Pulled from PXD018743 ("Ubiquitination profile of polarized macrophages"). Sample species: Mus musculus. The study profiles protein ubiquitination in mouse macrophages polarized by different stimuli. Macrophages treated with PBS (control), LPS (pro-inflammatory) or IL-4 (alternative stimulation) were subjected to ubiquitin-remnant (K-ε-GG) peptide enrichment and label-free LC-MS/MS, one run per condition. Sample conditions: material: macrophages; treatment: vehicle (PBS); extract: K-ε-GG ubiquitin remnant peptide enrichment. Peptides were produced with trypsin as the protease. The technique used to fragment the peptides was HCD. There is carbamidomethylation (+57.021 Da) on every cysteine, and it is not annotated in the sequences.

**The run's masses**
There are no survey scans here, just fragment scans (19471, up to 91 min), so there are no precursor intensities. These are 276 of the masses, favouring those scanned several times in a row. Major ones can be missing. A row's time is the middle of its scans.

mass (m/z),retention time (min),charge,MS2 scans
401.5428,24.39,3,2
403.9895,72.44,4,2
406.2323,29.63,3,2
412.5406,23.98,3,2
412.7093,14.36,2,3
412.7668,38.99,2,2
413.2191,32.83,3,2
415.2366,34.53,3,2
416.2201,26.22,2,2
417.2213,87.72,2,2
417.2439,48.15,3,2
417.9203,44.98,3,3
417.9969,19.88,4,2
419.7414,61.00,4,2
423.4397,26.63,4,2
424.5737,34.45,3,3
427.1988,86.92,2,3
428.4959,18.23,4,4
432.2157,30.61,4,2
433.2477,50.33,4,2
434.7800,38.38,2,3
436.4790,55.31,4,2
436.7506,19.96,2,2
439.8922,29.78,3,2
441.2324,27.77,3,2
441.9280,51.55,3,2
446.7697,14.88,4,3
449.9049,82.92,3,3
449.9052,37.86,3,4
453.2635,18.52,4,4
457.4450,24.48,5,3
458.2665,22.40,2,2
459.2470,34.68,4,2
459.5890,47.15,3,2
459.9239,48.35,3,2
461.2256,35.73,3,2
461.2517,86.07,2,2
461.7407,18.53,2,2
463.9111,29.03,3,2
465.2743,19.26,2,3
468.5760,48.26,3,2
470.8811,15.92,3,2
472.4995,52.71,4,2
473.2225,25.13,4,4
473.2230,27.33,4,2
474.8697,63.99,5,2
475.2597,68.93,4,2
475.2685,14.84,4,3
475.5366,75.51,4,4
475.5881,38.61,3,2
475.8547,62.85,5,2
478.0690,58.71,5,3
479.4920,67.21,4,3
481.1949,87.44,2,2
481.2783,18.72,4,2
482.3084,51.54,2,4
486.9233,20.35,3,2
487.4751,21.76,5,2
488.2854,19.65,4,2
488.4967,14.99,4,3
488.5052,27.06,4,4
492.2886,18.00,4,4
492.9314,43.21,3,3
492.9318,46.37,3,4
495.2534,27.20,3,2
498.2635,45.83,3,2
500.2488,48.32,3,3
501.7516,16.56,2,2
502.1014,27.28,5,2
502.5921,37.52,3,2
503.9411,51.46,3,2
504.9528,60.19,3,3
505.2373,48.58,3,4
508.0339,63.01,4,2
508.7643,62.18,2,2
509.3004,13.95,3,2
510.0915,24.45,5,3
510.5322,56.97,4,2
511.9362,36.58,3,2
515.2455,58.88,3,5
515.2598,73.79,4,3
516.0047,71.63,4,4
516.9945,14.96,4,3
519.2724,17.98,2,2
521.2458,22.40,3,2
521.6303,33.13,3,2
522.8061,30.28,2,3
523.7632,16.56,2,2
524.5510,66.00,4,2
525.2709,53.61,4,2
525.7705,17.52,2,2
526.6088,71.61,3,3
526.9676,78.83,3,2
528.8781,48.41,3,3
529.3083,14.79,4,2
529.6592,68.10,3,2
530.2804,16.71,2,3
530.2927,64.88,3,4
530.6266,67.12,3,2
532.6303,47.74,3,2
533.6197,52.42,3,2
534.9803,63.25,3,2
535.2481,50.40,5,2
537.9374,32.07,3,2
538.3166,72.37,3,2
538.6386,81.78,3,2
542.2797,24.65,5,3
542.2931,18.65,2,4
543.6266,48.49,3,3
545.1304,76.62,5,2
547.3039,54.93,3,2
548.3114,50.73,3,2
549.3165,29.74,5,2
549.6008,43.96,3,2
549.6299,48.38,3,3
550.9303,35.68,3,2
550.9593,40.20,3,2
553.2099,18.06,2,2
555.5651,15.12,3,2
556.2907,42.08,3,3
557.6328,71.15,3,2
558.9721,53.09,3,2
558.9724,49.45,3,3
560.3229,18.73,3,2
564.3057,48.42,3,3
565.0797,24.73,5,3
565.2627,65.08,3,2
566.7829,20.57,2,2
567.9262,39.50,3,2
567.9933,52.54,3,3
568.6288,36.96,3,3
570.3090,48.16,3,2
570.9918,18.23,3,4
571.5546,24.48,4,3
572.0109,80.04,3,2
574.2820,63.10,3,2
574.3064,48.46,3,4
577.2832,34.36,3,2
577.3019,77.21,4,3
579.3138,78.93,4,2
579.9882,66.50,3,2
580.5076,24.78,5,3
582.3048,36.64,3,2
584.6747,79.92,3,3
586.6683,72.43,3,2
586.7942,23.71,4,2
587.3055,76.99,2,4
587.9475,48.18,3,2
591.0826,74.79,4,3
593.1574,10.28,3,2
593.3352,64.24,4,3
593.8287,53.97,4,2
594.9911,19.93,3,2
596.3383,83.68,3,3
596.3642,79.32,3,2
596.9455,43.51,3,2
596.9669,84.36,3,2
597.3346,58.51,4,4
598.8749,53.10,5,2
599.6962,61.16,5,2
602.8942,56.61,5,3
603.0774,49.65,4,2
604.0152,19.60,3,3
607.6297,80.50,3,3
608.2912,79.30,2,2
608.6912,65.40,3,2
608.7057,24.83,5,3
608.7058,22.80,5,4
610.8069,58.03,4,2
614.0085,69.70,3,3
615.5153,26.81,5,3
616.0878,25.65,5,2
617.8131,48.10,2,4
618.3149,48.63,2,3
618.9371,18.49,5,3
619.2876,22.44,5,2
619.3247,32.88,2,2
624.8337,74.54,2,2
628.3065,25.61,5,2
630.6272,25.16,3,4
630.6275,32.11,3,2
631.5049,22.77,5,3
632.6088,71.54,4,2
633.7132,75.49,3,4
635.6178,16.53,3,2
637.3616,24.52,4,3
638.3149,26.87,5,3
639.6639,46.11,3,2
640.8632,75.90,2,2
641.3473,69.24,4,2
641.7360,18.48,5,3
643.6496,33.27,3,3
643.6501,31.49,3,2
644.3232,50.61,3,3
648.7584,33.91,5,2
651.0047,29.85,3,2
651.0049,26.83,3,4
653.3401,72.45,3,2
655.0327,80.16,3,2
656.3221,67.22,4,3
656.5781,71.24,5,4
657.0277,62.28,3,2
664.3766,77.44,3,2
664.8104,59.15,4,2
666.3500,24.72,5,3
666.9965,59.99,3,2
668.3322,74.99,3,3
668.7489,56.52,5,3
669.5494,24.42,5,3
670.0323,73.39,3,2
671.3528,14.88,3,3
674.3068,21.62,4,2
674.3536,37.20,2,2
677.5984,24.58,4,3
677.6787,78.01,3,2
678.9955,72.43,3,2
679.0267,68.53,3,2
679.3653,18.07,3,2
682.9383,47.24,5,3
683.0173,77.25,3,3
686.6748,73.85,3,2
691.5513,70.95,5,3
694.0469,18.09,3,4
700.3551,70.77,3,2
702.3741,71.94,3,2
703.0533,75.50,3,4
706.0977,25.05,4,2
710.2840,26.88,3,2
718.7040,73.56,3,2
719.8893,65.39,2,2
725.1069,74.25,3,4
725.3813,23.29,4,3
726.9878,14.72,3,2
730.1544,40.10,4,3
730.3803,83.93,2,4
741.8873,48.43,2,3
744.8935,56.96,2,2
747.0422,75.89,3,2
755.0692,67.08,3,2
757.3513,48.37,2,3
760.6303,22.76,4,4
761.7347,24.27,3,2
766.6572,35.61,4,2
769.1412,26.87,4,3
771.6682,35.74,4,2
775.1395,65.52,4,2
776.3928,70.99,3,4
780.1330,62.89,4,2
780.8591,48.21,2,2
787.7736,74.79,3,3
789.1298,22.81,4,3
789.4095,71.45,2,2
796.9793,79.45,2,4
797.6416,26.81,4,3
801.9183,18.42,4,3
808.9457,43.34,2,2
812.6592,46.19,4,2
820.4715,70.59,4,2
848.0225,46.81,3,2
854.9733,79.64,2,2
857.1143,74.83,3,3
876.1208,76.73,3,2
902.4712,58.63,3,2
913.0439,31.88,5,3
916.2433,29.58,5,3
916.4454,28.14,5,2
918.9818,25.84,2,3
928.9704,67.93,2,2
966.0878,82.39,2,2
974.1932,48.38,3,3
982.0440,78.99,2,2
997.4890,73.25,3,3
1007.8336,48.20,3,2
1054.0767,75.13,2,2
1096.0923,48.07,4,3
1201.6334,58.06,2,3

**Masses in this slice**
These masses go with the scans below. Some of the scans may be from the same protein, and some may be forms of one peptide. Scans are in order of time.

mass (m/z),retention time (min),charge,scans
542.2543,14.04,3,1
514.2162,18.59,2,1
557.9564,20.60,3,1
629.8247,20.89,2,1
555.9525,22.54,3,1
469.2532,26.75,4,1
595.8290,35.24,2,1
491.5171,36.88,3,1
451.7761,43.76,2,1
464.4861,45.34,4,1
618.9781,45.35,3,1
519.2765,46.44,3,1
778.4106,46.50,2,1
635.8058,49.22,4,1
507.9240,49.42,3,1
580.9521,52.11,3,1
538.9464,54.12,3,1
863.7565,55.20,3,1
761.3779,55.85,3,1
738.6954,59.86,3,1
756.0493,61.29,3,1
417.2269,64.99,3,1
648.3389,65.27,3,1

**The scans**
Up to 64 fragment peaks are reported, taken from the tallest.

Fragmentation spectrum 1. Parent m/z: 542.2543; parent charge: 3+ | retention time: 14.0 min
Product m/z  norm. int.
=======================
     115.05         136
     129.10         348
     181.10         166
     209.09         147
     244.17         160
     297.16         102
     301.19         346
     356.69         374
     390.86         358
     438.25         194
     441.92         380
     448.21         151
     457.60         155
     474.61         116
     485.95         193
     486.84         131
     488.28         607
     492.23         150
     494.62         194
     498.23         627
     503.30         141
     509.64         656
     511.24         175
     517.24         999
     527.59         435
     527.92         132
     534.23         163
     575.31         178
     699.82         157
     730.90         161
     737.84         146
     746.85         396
First choice: EPAK(gg)EEDHHHGPK (0.99)
Source protein: Interferon-activable protein 204 (Ifi204, P0DOV2)
Assigned peaks:
244.17 y2
301.19 y3
438.25 y4
575.31 y5
356.69 y6^2+
699.82 y11^2+
129.10 y1-18
534.23 y9-18^2+
209.09 b2-18

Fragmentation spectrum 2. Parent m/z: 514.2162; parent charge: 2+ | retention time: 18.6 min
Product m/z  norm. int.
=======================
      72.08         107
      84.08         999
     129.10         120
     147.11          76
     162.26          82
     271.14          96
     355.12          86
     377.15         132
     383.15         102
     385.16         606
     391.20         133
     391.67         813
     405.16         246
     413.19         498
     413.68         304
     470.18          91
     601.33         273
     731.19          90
First choice: no peptide assigned

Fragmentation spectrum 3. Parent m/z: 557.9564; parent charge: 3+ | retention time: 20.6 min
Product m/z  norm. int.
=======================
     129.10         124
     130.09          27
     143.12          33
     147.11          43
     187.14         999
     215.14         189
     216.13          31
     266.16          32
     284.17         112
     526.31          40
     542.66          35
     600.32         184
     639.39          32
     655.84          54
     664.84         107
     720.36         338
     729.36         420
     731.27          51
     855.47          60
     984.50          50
First choice: TLEESKETDIK(gg)HK (0.99)
Source protein: E3 ubiquitin-protein ligase HUWE1 (Huwe1, Q7TMY8)
Assigned peaks:
147.11 y1
284.17 y2
526.31 y3
639.39 y4
855.47 y6
984.50 y7
600.32 y9^2+
664.84 y10^2+
729.36 y11^2+
215.14 b2
129.10 y1-18
130.09 y1-17
266.16 y2-18
655.84 y10-18^2+
720.36 y11-18^2+
187.14 a2
216.13 internal SK

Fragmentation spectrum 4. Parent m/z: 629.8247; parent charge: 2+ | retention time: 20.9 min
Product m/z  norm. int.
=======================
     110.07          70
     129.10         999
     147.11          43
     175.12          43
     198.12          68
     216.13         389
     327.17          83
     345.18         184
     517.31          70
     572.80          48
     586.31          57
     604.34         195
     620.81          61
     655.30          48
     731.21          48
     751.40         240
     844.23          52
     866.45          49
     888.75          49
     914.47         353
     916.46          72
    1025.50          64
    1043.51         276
First choice: SKEYFSK(gg)QK (0.99)
Source protein: Peroxiredoxin-1 (Prdx1, P35700)
Assigned peaks:
147.11 y1
517.31 y3
604.34 y4
751.40 y5
914.47 y6
1043.51 y7
586.31 y8^2+
216.13 b2
345.18 b3
655.30 b5
129.10 y1-18
1025.50 y7-18
198.12 b2-18
327.17 b3-18
620.81 prec-18^2+

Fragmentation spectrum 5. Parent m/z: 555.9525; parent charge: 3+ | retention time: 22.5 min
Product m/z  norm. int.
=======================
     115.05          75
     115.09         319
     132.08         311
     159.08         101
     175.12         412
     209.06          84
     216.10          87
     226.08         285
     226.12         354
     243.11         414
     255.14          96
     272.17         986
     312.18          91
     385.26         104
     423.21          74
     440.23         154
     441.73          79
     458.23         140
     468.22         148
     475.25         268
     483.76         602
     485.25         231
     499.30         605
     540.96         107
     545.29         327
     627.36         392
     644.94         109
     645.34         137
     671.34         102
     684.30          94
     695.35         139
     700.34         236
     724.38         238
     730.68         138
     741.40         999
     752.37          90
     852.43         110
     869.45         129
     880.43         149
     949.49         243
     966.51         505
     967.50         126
First choice: NQK(gg)SQPQNQNIPR (0.99)
Source protein: Interferon-activable protein 204 (Ifi204, P0DOV2) (or a close relative)
Assigned peaks:
175.12 y1
272.17 y2
385.26 y3
499.30 y4
627.36 y5
741.40 y6
869.45 y7
966.51 y8
483.76 y8^2+
243.11 b2
485.25 b3
700.34 b5
255.14 y2-17
724.38 y6-17
852.43 y7-17
949.49 y8-17
475.25 y8-17^2+
226.08 b2-17
468.22 b3-17
216.10 internal SQ
226.12 internal QP
695.35 internal PQNQNI

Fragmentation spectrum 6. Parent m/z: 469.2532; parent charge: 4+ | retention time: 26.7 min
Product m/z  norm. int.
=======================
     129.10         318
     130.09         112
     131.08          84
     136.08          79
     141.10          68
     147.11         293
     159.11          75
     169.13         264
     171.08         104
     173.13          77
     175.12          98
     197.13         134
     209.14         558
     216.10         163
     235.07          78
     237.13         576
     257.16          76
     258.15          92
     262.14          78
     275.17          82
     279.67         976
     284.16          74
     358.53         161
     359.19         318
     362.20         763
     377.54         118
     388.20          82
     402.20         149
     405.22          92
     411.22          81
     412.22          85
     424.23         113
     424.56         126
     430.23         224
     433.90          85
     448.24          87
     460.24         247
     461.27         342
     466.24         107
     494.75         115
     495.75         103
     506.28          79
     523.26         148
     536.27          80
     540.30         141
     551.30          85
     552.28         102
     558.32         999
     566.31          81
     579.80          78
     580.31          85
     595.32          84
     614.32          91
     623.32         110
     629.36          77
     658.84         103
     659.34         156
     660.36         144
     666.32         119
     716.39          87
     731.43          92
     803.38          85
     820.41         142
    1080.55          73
First choice: HVSVENHK(gg)ISAPVSQK (0.99)
Source protein: MyoD family inhibitor domain-containing protein (Mdfic, Q8BX65)
Assigned peaks:
147.11 y1
275.17 y2
362.20 y3
461.27 y4
558.32 y5
279.67 y5^2+
629.36 y6
716.39 y7
237.13 b2
552.28 b5
666.32 b6
803.38 b7
402.20 b7^2+
523.26 b8^2+
579.80 b9^2+
623.32 b10^2+
658.84 b11^2+
129.10 y1-18
130.09 y1-17
257.16 y2-18
258.15 y2-17
405.22 b4-18
614.32 b10-18^2+
209.14 a2
169.13 internal PV-28
197.13 internal PV
216.10 internal SQ
284.16 internal PVS
412.22 internal PVSQ
580.31 b9^2+ isotope
659.34 b11^2+ isotope

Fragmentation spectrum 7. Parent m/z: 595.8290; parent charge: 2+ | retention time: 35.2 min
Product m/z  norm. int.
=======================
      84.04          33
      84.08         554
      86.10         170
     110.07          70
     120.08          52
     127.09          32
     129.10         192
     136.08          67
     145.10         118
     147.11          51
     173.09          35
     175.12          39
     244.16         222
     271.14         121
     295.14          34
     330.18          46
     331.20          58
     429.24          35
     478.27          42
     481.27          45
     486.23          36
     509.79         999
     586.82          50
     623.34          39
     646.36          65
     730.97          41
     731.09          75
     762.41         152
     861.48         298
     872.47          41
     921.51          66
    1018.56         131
First choice: SK(gg)VNAVFSPK (0.99)
Source protein: MyoD family inhibitor domain-containing protein (Mdfic, Q8BX65)
Assigned peaks:
147.11 y1
244.16 y2
331.20 y3
478.27 y4
762.41 y7
861.48 y8
330.18 b2
429.24 b3
129.10 y1-18
586.82 prec-18^2+
84.08 Imm-K-17
120.08 Imm-F

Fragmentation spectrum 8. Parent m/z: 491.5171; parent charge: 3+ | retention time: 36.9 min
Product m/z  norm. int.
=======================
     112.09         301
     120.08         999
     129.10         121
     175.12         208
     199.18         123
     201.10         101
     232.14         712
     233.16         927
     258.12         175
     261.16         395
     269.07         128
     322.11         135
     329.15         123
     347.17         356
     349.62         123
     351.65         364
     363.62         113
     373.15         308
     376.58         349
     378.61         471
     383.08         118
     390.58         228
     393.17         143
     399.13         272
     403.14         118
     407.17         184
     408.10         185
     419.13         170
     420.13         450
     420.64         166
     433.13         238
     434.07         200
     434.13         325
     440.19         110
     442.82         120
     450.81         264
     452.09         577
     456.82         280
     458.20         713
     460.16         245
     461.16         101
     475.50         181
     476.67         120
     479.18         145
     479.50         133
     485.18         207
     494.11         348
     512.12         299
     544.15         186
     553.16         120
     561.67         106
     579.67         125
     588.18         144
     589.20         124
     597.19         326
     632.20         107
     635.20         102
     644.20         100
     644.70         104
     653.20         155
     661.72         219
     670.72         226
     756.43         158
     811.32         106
First choice: unknown

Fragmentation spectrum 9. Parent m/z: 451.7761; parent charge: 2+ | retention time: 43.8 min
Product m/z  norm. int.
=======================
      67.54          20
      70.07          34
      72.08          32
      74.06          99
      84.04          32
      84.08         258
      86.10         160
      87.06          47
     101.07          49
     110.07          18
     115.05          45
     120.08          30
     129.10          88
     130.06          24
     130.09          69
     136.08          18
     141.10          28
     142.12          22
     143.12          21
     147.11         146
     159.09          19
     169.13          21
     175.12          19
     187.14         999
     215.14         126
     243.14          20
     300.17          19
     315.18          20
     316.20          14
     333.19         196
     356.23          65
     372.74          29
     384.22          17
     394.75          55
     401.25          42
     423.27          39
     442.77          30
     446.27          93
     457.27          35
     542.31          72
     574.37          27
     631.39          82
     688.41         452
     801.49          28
First choice: NTLKLWK (0.90)
Source protein: Dynein, axonemal, heavy chain 10 (Dnah10, D3YYQ8)
Assigned peaks:
147.11 y1
333.19 y2
446.27 y3
574.37 y4
394.75 y6^2+
457.27 b4
129.10 y1-18
130.09 y1-17
315.18 y2-18
87.06 a1
442.77 prec-18^2+
74.06 Imm-T
84.08 Imm-K-17
86.10 Imm-L/I
159.09 Imm-W

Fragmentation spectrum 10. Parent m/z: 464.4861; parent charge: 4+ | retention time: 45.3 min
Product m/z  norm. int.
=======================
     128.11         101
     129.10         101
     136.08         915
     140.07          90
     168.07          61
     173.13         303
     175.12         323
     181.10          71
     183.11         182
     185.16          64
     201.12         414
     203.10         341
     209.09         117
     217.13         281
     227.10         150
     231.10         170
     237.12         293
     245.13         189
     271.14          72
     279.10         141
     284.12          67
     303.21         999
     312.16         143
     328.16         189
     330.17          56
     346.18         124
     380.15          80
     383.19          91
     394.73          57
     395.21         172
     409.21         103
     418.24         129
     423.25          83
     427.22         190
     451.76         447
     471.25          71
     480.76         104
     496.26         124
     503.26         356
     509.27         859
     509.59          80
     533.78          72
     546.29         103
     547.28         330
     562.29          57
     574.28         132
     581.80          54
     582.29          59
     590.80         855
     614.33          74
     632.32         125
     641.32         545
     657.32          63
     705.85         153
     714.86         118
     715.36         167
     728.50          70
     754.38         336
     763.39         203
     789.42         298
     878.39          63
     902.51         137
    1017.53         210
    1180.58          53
First choice: VTEPFTYDLK(gg)EDKR (0.99)
Source protein: Interferon-activable protein 204 (Ifi204, P0DOV2)
Assigned peaks:
175.12 y1
303.21 y2
418.24 y3
547.28 y4
789.42 y5
395.21 y5^2+
902.51 y6
451.76 y6^2+
1017.53 y7
509.27 y7^2+
1180.58 y8
590.80 y8^2+
641.32 y9^2+
714.86 y10^2+
763.39 y11^2+
201.12 b2
330.17 b3
427.22 b4
574.28 b5
581.80 y8-18^2+
582.29 y8-17^2+
632.32 y9-18^2+
705.85 y10-18^2+
754.38 y11-18^2+
183.11 b2-18
312.16 b3-18
409.21 b4-18
657.32 b6-18
173.13 a2
546.29 a5
203.10 internal TE-28
209.09 internal EP-18
217.13 internal PF-28
227.10 internal EP
231.10 internal TE
245.13 internal PF
279.10 internal YD
346.18 internal PFT
380.15 internal TYD
471.25 internal DLK(gg)
136.08 Imm-Y
715.36 y10^2+ isotope

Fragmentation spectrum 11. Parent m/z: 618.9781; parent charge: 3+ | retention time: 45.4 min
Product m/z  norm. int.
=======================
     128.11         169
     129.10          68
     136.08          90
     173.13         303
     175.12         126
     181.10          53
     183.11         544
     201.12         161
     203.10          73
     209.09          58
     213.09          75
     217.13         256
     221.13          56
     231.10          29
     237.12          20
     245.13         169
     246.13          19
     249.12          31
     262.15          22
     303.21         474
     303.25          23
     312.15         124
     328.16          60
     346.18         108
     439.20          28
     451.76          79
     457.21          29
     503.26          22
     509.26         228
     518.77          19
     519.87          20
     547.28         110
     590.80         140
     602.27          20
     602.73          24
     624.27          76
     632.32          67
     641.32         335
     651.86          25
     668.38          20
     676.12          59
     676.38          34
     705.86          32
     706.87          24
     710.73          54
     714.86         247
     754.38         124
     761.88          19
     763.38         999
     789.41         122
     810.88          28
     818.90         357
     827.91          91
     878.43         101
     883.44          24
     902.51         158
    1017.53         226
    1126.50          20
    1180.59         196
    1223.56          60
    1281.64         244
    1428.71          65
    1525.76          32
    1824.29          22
The same neutral mass as scan 10, in a different charge state and at about the same time. Recurring here: scan 10's y6^2+, y7, y7^2+, y8, y8^2+, y9^2+, y10^2+ and y11^2+.
First choice: VTEPFTYDLK(gg)EDKR (0.99)
Source protein: Interferon-activable protein 204 (Ifi204, P0DOV2)
Assigned peaks:
175.12 y1
303.21 y2
547.28 y4
789.41 y5
902.51 y6
451.76 y6^2+
1017.53 y7
509.26 y7^2+
1180.59 y8
590.80 y8^2+
1281.64 y9
641.32 y9^2+
1428.71 y10
714.86 y10^2+
1525.76 y11
763.38 y11^2+
827.91 y12^2+
878.43 y13^2+
201.12 b2
632.32 y9-18^2+
705.86 y10-18^2+
754.38 y11-18^2+
818.90 y12-18^2+
183.11 b2-18
312.15 b3-18
173.13 a2
203.10 internal TE-28
213.09 internal TE-18
217.13 internal PF-28
221.13 internal FT-28
231.10 internal TE
245.13 internal PF
249.12 internal FT
328.16 internal PFT-18
346.18 internal PFT
624.27 internal PFTYD
136.08 Imm-Y

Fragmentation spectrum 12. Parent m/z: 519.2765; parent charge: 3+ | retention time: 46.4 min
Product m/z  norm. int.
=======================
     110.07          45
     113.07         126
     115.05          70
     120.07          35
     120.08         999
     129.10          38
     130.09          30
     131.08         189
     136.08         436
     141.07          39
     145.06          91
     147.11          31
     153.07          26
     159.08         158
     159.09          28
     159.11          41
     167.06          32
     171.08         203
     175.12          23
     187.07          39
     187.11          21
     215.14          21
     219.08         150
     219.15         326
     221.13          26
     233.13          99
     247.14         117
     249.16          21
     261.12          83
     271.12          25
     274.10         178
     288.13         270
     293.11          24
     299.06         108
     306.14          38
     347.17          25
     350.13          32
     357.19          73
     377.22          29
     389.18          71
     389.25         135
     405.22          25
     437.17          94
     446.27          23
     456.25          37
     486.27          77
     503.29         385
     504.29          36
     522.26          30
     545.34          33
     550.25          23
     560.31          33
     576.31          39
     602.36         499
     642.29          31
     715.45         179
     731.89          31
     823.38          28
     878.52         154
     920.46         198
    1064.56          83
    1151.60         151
First choice: GTFVSGEYLVNK(gg)K (0.99)
Source protein: Interferon-activable protein 204 (Ifi204, P0DOV2)
Assigned peaks:
147.11 y1
389.25 y2
503.29 y3
602.36 y4
715.45 y5
878.52 y6
1151.60 y9
576.31 y9^2+
159.08 b2
306.14 b3
405.22 b4
129.10 y1-18
130.09 y1-17
486.27 y3-17
141.07 b2-18
288.13 b3-18
131.08 a2
377.22 a4
145.06 internal SG
159.11 internal VS-28
187.07 internal GE
187.11 internal VS
219.15 internal FV-28
247.14 internal FV
274.10 internal SGE
293.11 internal EY
350.13 internal GEY
357.19 internal NK(gg)
437.17 internal SGEY
120.08 Imm-F
136.08 Imm-Y

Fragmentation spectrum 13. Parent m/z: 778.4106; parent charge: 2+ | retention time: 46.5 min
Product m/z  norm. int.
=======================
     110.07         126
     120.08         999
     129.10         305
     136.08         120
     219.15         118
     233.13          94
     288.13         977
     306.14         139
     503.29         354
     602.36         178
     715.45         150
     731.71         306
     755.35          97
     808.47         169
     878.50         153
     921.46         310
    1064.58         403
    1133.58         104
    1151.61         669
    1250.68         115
The same neutral mass as scan 12, in a different charge state and at about the same time. Recurring here: that scan's b3, y3, y4, y5, y6 and y9.
First choice: GTFVSGEYLVNK(gg)K (0.99)
Source protein: Interferon-activable protein 204 (Ifi204, P0DOV2)
Assigned peaks:
503.29 y3
602.36 y4
715.45 y5
878.50 y6
1064.58 y8
1151.61 y9
1250.68 y10
306.14 b3
129.10 y1-18
1133.58 y9-18
288.13 b3-18
120.08 Imm-F
136.08 Imm-Y

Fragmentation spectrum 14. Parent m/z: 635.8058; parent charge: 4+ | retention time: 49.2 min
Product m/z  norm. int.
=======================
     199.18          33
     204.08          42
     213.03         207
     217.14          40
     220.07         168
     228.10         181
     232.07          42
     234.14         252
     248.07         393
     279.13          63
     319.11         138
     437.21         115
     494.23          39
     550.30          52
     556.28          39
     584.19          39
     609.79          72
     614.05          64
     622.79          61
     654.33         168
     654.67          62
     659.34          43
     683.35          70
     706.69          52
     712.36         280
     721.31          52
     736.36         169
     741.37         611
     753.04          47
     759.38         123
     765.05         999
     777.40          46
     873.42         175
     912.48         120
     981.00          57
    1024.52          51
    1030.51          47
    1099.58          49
First choice: SCASSSHENRPLDLLHK(gg)MESK (0.99)
Source protein: E3 ubiquitin-protein ligase HUWE1 (Huwe1, Q7TMY8)
Assigned peaks:
234.14 y2
494.23 y4
736.36 y5
873.42 y6
437.21 y6^2+
1099.58 y8
550.30 y8^2+
912.48 y14^2+
981.00 y15^2+
654.33 y15^3+
1024.52 y16^2+
683.35 y16^3+
712.36 y17^3+
741.37 y18^3+
556.28 y18^4+
765.05 y19^3+
614.05 y20^4+
248.07 b2
319.11 b3
721.31 b13^2+
220.07 a2
204.08 internal CA-28
232.07 internal CA

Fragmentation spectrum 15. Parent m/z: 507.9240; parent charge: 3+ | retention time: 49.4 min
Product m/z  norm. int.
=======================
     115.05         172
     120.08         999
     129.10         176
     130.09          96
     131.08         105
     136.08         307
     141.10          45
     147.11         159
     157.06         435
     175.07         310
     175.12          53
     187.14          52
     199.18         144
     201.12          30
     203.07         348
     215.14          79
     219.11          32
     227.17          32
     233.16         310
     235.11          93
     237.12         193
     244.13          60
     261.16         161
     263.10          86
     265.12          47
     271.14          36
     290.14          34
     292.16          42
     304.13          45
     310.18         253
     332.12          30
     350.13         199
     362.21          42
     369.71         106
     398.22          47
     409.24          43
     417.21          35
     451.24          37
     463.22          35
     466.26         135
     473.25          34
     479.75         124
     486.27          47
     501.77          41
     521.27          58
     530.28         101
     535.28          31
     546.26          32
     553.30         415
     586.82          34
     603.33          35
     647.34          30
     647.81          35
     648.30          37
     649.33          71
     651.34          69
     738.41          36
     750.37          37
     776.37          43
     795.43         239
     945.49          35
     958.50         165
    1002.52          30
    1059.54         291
First choice: unknown

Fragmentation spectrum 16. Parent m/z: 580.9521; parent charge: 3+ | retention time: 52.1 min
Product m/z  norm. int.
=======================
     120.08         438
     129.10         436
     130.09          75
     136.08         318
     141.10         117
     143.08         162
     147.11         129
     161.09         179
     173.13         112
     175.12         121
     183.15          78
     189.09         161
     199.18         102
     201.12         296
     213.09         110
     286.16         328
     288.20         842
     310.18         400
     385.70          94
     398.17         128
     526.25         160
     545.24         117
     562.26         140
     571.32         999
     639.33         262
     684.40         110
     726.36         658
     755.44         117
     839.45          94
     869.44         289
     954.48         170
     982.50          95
First choice: PDGQFK(gg)DISLSEYK (0.99)
Source protein: Peroxiredoxin-1 (Prdx1, P35700)
Assigned peaks:
147.11 y1
310.18 y2
526.25 y4
639.33 y5
726.36 y6
839.45 y7
954.48 y8
213.09 b2
398.17 b4
545.24 b5
129.10 y1-18
130.09 y1-17
120.08 Imm-F
136.08 Imm-Y

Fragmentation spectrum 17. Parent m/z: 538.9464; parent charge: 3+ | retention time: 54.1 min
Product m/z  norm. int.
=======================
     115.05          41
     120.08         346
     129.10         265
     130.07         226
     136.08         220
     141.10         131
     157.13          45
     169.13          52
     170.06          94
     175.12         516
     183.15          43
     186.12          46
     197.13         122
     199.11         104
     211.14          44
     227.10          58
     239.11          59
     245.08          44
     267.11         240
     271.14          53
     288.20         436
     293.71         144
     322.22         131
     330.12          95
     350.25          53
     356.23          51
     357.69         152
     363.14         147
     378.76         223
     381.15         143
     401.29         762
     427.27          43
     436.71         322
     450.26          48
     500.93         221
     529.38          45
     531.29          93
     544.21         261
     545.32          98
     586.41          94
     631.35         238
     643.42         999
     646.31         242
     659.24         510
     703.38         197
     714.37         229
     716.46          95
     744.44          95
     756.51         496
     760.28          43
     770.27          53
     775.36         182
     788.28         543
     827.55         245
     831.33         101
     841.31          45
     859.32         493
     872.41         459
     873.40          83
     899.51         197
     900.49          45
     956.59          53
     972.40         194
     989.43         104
First choice: HENYDEALK(gg)LLR (0.99)
Source protein: Pre-mRNA-splicing factor SYF1 (Xab2, Q9DCD2)
Assigned peaks:
175.12 y1
288.20 y2
401.29 y3
643.42 y4
322.22 y4^2+
756.51 y5
378.76 y5^2+
827.55 y6
956.59 y7
267.11 b2
381.15 b3
544.21 b4
659.24 b5
330.12 b5^2+
788.28 b6
859.32 b7
972.40 b8
363.14 b3-18
770.27 b6-18
841.31 b7-18
239.11 a2
760.28 a6
831.33 a7
245.08 internal DE
356.23 internal LK(gg)
427.27 internal ALK(gg)
136.08 Imm-Y

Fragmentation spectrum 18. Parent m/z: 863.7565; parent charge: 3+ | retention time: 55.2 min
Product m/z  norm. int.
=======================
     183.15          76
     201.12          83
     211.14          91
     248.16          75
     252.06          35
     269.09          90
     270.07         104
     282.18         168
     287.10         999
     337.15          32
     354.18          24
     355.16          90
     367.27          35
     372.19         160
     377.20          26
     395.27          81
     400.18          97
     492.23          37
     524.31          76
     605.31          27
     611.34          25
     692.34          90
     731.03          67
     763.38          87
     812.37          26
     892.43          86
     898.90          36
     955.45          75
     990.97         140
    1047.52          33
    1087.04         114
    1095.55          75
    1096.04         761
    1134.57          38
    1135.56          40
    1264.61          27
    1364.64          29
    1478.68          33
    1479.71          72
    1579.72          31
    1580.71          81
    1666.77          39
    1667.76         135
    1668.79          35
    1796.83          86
First choice: GNDIPLALESTNTEK(gg)EASLDETK (0.99)
Source protein: E3 ubiquitin-protein ligase HUWE1 (Huwe1, Q7TMY8)
Assigned peaks:
248.16 y2
377.20 y3
492.23 y4
605.31 y5
692.34 y6
763.38 y7
892.43 y8
1134.57 y9
1364.64 y11
1478.68 y12
1579.72 y13
1666.77 y14
1095.55 y19^2+
287.10 b3
400.18 b4
1087.04 y19-17^2+
269.09 b3-18
270.07 b3-17
372.19 a4
183.15 internal IP-28
201.12 internal SL
211.14 internal IP
282.18 internal PLA
395.27 internal IPLA
524.31 internal PLALE
611.34 internal PLALES
1135.56 y9 isotope

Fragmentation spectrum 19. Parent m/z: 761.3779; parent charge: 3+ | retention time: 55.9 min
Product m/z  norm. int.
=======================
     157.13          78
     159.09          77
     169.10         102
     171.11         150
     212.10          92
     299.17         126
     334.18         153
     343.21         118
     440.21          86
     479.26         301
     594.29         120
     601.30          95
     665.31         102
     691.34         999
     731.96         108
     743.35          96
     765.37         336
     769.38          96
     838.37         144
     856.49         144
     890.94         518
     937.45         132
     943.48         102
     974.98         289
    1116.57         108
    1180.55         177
First choice: IGYPAPNFK(gg)ATAVM(ox)PDGQFK (0.90)
Source protein: Peroxiredoxin-1 (Prdx1, P35700)
Assigned peaks:
479.26 y4
594.29 y5
691.34 y6
838.37 y7
937.45 y8
1180.55 y11
890.94 y15^2+
974.98 y17^2+
171.11 b2
334.18 b3
1116.57 y11-64
169.10 internal PA
212.10 internal PN

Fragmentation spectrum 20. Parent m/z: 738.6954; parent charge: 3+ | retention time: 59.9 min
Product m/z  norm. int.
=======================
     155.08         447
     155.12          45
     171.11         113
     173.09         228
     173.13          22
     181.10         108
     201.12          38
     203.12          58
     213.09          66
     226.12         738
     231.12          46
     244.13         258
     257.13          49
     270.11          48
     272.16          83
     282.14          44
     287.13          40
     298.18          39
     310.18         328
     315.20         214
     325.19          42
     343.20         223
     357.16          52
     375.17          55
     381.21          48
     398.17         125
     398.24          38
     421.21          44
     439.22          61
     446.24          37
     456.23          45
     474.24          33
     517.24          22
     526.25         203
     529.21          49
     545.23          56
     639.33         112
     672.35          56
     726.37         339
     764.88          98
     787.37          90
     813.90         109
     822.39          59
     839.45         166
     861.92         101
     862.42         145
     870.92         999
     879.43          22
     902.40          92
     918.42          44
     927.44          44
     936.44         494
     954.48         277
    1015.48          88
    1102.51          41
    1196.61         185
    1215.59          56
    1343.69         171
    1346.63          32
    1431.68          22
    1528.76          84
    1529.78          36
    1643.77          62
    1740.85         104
Relative to scan 16, this peptide measures about 473.23 Da heavier. Shared peaks include that scan's y2, y4, y5, y6, y7 and y8.
First choice: ATAVMPDGQFK(gg)DISLSEYK (0.99)
Source protein: Peroxiredoxin-1 (Prdx1, P35700)
Assigned peaks:
310.18 y2
439.22 y3
526.25 y4
639.33 y5
726.37 y6
839.45 y7
954.48 y8
1196.61 y9
1343.69 y10
672.35 y10^2+
1528.76 y12
764.88 y12^2+
1643.77 y13
822.39 y13^2+
1740.85 y14
870.92 y14^2+
936.44 y15^2+
173.09 b2
244.13 b3
343.20 b4
474.24 b5
421.21 y3-18
861.92 y14-18^2+
862.42 y14-17^2+
927.44 y15-18^2+
155.08 b2-18
226.12 b3-18
325.19 b4-18
456.23 b5-18
879.43 b16-18^2+
315.20 a4
446.24 a5
171.11 internal AV
173.13 internal IS-28
201.12 internal IS
203.12 internal VM-28
213.09 internal PD
231.12 internal VM
270.11 internal PDG
272.16 internal TAV
398.17 internal PDGQ
545.23 internal PDGQF
787.37 internal PDGQFK(gg)

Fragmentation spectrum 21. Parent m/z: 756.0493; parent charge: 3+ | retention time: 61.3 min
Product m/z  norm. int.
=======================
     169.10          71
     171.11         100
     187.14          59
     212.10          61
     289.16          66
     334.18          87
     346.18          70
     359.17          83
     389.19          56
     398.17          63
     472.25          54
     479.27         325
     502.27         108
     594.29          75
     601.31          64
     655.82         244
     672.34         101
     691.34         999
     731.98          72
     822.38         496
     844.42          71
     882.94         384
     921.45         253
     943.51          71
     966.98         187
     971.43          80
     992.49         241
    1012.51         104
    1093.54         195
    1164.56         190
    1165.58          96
Relative to scan 19, the neutral mass is about 15.99 Da lighter. Shared peaks include scan 19's b2, b3, y4, y5 and y6. Shifted by that mass, divided by the ion's charge: scan 19's y7 to 822.38, y8 to 921.45, y11 to 1164.56, y15^2+ to 882.94, y17^2+ to 966.98.
First choice: IGYPAPNFK(gg)ATAVMPDGQFK (0.99)
Source protein: Peroxiredoxin-1 (Prdx1, P35700)
Assigned peaks:
479.27 y4
594.29 y5
691.34 y6
346.18 y6^2+
822.38 y7
921.45 y8
992.49 y9
1093.54 y10
1164.56 y11
882.94 y15^2+
966.98 y17^2+
171.11 b2
334.18 b3
502.27 b5
169.10 internal PA
212.10 internal PN
359.17 internal PNF
389.19 internal GYPA
398.17 internal PDGQ
601.31 internal PNFK(gg)
672.34 internal PNFK(gg)A

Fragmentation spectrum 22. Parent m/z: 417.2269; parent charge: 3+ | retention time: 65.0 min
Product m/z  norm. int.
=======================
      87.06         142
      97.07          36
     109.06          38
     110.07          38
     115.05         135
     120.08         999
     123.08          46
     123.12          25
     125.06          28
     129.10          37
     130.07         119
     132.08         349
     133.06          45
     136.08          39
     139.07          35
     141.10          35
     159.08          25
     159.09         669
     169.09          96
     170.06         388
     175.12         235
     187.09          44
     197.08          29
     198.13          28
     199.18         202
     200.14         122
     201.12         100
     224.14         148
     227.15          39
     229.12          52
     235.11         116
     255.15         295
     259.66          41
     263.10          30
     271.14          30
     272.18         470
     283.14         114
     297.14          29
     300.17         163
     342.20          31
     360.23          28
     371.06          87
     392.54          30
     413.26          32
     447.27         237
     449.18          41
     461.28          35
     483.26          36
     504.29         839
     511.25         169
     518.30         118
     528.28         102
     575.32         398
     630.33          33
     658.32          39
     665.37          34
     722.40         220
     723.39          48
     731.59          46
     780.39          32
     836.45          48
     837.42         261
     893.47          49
First choice: WLLDFASK(gg)R (0.99)
Source protein: Long-chain-fatty-acid--CoA ligase 1 (Acsl1, P41216)
Assigned peaks:
175.12 y1
504.29 y3
575.32 y4
722.40 y5
837.42 y6
300.17 b2
413.26 b3
528.28 b4
272.18 a2
159.08 internal AS
201.12 internal LD-28
229.12 internal LD
235.11 internal DF-28
263.10 internal DF
342.20 internal LLD
120.08 Imm-F
159.09 Imm-W

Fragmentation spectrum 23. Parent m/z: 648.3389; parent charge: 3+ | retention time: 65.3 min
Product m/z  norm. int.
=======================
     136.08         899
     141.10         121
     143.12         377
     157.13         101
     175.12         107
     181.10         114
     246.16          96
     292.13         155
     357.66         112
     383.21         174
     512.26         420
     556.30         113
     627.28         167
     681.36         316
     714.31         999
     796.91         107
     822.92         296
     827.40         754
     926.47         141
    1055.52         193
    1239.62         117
First choice: GIYQK(gg)AIEVLSDEHAR (0.99)
Source protein: Pre-mRNA-splicing factor SYF1 (Xab2, Q9DCD2)
Assigned peaks:
175.12 y1
246.16 y2
383.21 y3
512.26 y4
627.28 y5
714.31 y6
357.66 y6^2+
827.40 y7
926.47 y8
1055.52 y9
1239.62 y11
796.91 y13-17^2+
143.12 a2
292.13 internal YQ
556.30 internal K(gg)AIE
136.08 Imm-Y

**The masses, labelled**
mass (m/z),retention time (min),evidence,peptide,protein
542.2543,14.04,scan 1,EPAK(gg)EEDHHHGPK,Ifi204
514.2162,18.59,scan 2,not assigned,-
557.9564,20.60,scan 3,TLEESKETDIK(gg)HK,Huwe1
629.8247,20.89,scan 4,SKEYFSK(gg)QK,Prdx1
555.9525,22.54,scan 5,NQK(gg)SQPQNQNIPR,Ifi204 (or a close relative)
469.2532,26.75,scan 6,HVSVENHK(gg)ISAPVSQK,Mdfic
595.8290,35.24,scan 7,SK(gg)VNAVFSPK,Mdfic
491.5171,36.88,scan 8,not assigned,-
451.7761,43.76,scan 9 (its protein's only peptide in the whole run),NTLKLWK,Dnah10 (rests on one peptide)
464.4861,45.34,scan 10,VTEPFTYDLK(gg)EDKR,Ifi204
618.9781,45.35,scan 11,VTEPFTYDLK(gg)EDKR,Ifi204
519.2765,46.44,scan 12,GTFVSGEYLVNK(gg)K,Ifi204
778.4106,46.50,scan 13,GTFVSGEYLVNK(gg)K,Ifi204
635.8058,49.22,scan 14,SCASSSHENRPLDLLHK(gg)MESK,Huwe1
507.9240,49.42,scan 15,not assigned,-
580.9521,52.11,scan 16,PDGQFK(gg)DISLSEYK,Prdx1
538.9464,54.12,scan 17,HENYDEALK(gg)LLR,Xab2
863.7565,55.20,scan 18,GNDIPLALESTNTEK(gg)EASLDETK,Huwe1
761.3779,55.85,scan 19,IGYPAPNFK(gg)ATAVM(ox)PDGQFK,Prdx1
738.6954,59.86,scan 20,ATAVMPDGQFK(gg)DISLSEYK,Prdx1
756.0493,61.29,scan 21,IGYPAPNFK(gg)ATAVMPDGQFK,Prdx1
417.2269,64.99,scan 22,WLLDFASK(gg)R,Acsl1
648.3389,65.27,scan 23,GIYQK(gg)AIEVLSDEHAR,Xab2

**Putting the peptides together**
- Scans 1, 5, 10, 11, 12 and 13: 4 peptides of Interferon-activable protein 204 (Ifi204, P0DOV2). These scans cover residues 208-220, 421-433, 440-453 and 539-551 of its 619 residues. 1 of the peptides could also come from a close relative.
- Scans 3, 14 and 18: 3 peptides of E3 ubiquitin-protein ligase HUWE1 (Huwe1, Q7TMY8). These scans cover residues 1703-1715, 1719-1741 and 3258-3278 of its 4377 residues.
- Scans 4, 16, 19, 20 and 21: 4 peptides of Peroxiredoxin-1 (Prdx1, P35700). These scans cover residues 8-35 and 191-199 of its 199 residues.
- Scans 6 and 7: 2 peptides of MyoD family inhibitor domain-containing protein (Mdfic, Q8BX65). These scans cover residues 116-131 and 150-159 of its 247 residues.
- Scans 17 and 23: 2 peptides of Pre-mRNA-splicing factor SYF1 (Xab2, Q9DCD2). These scans cover residues 446-457 and 650-665 of its 855 residues.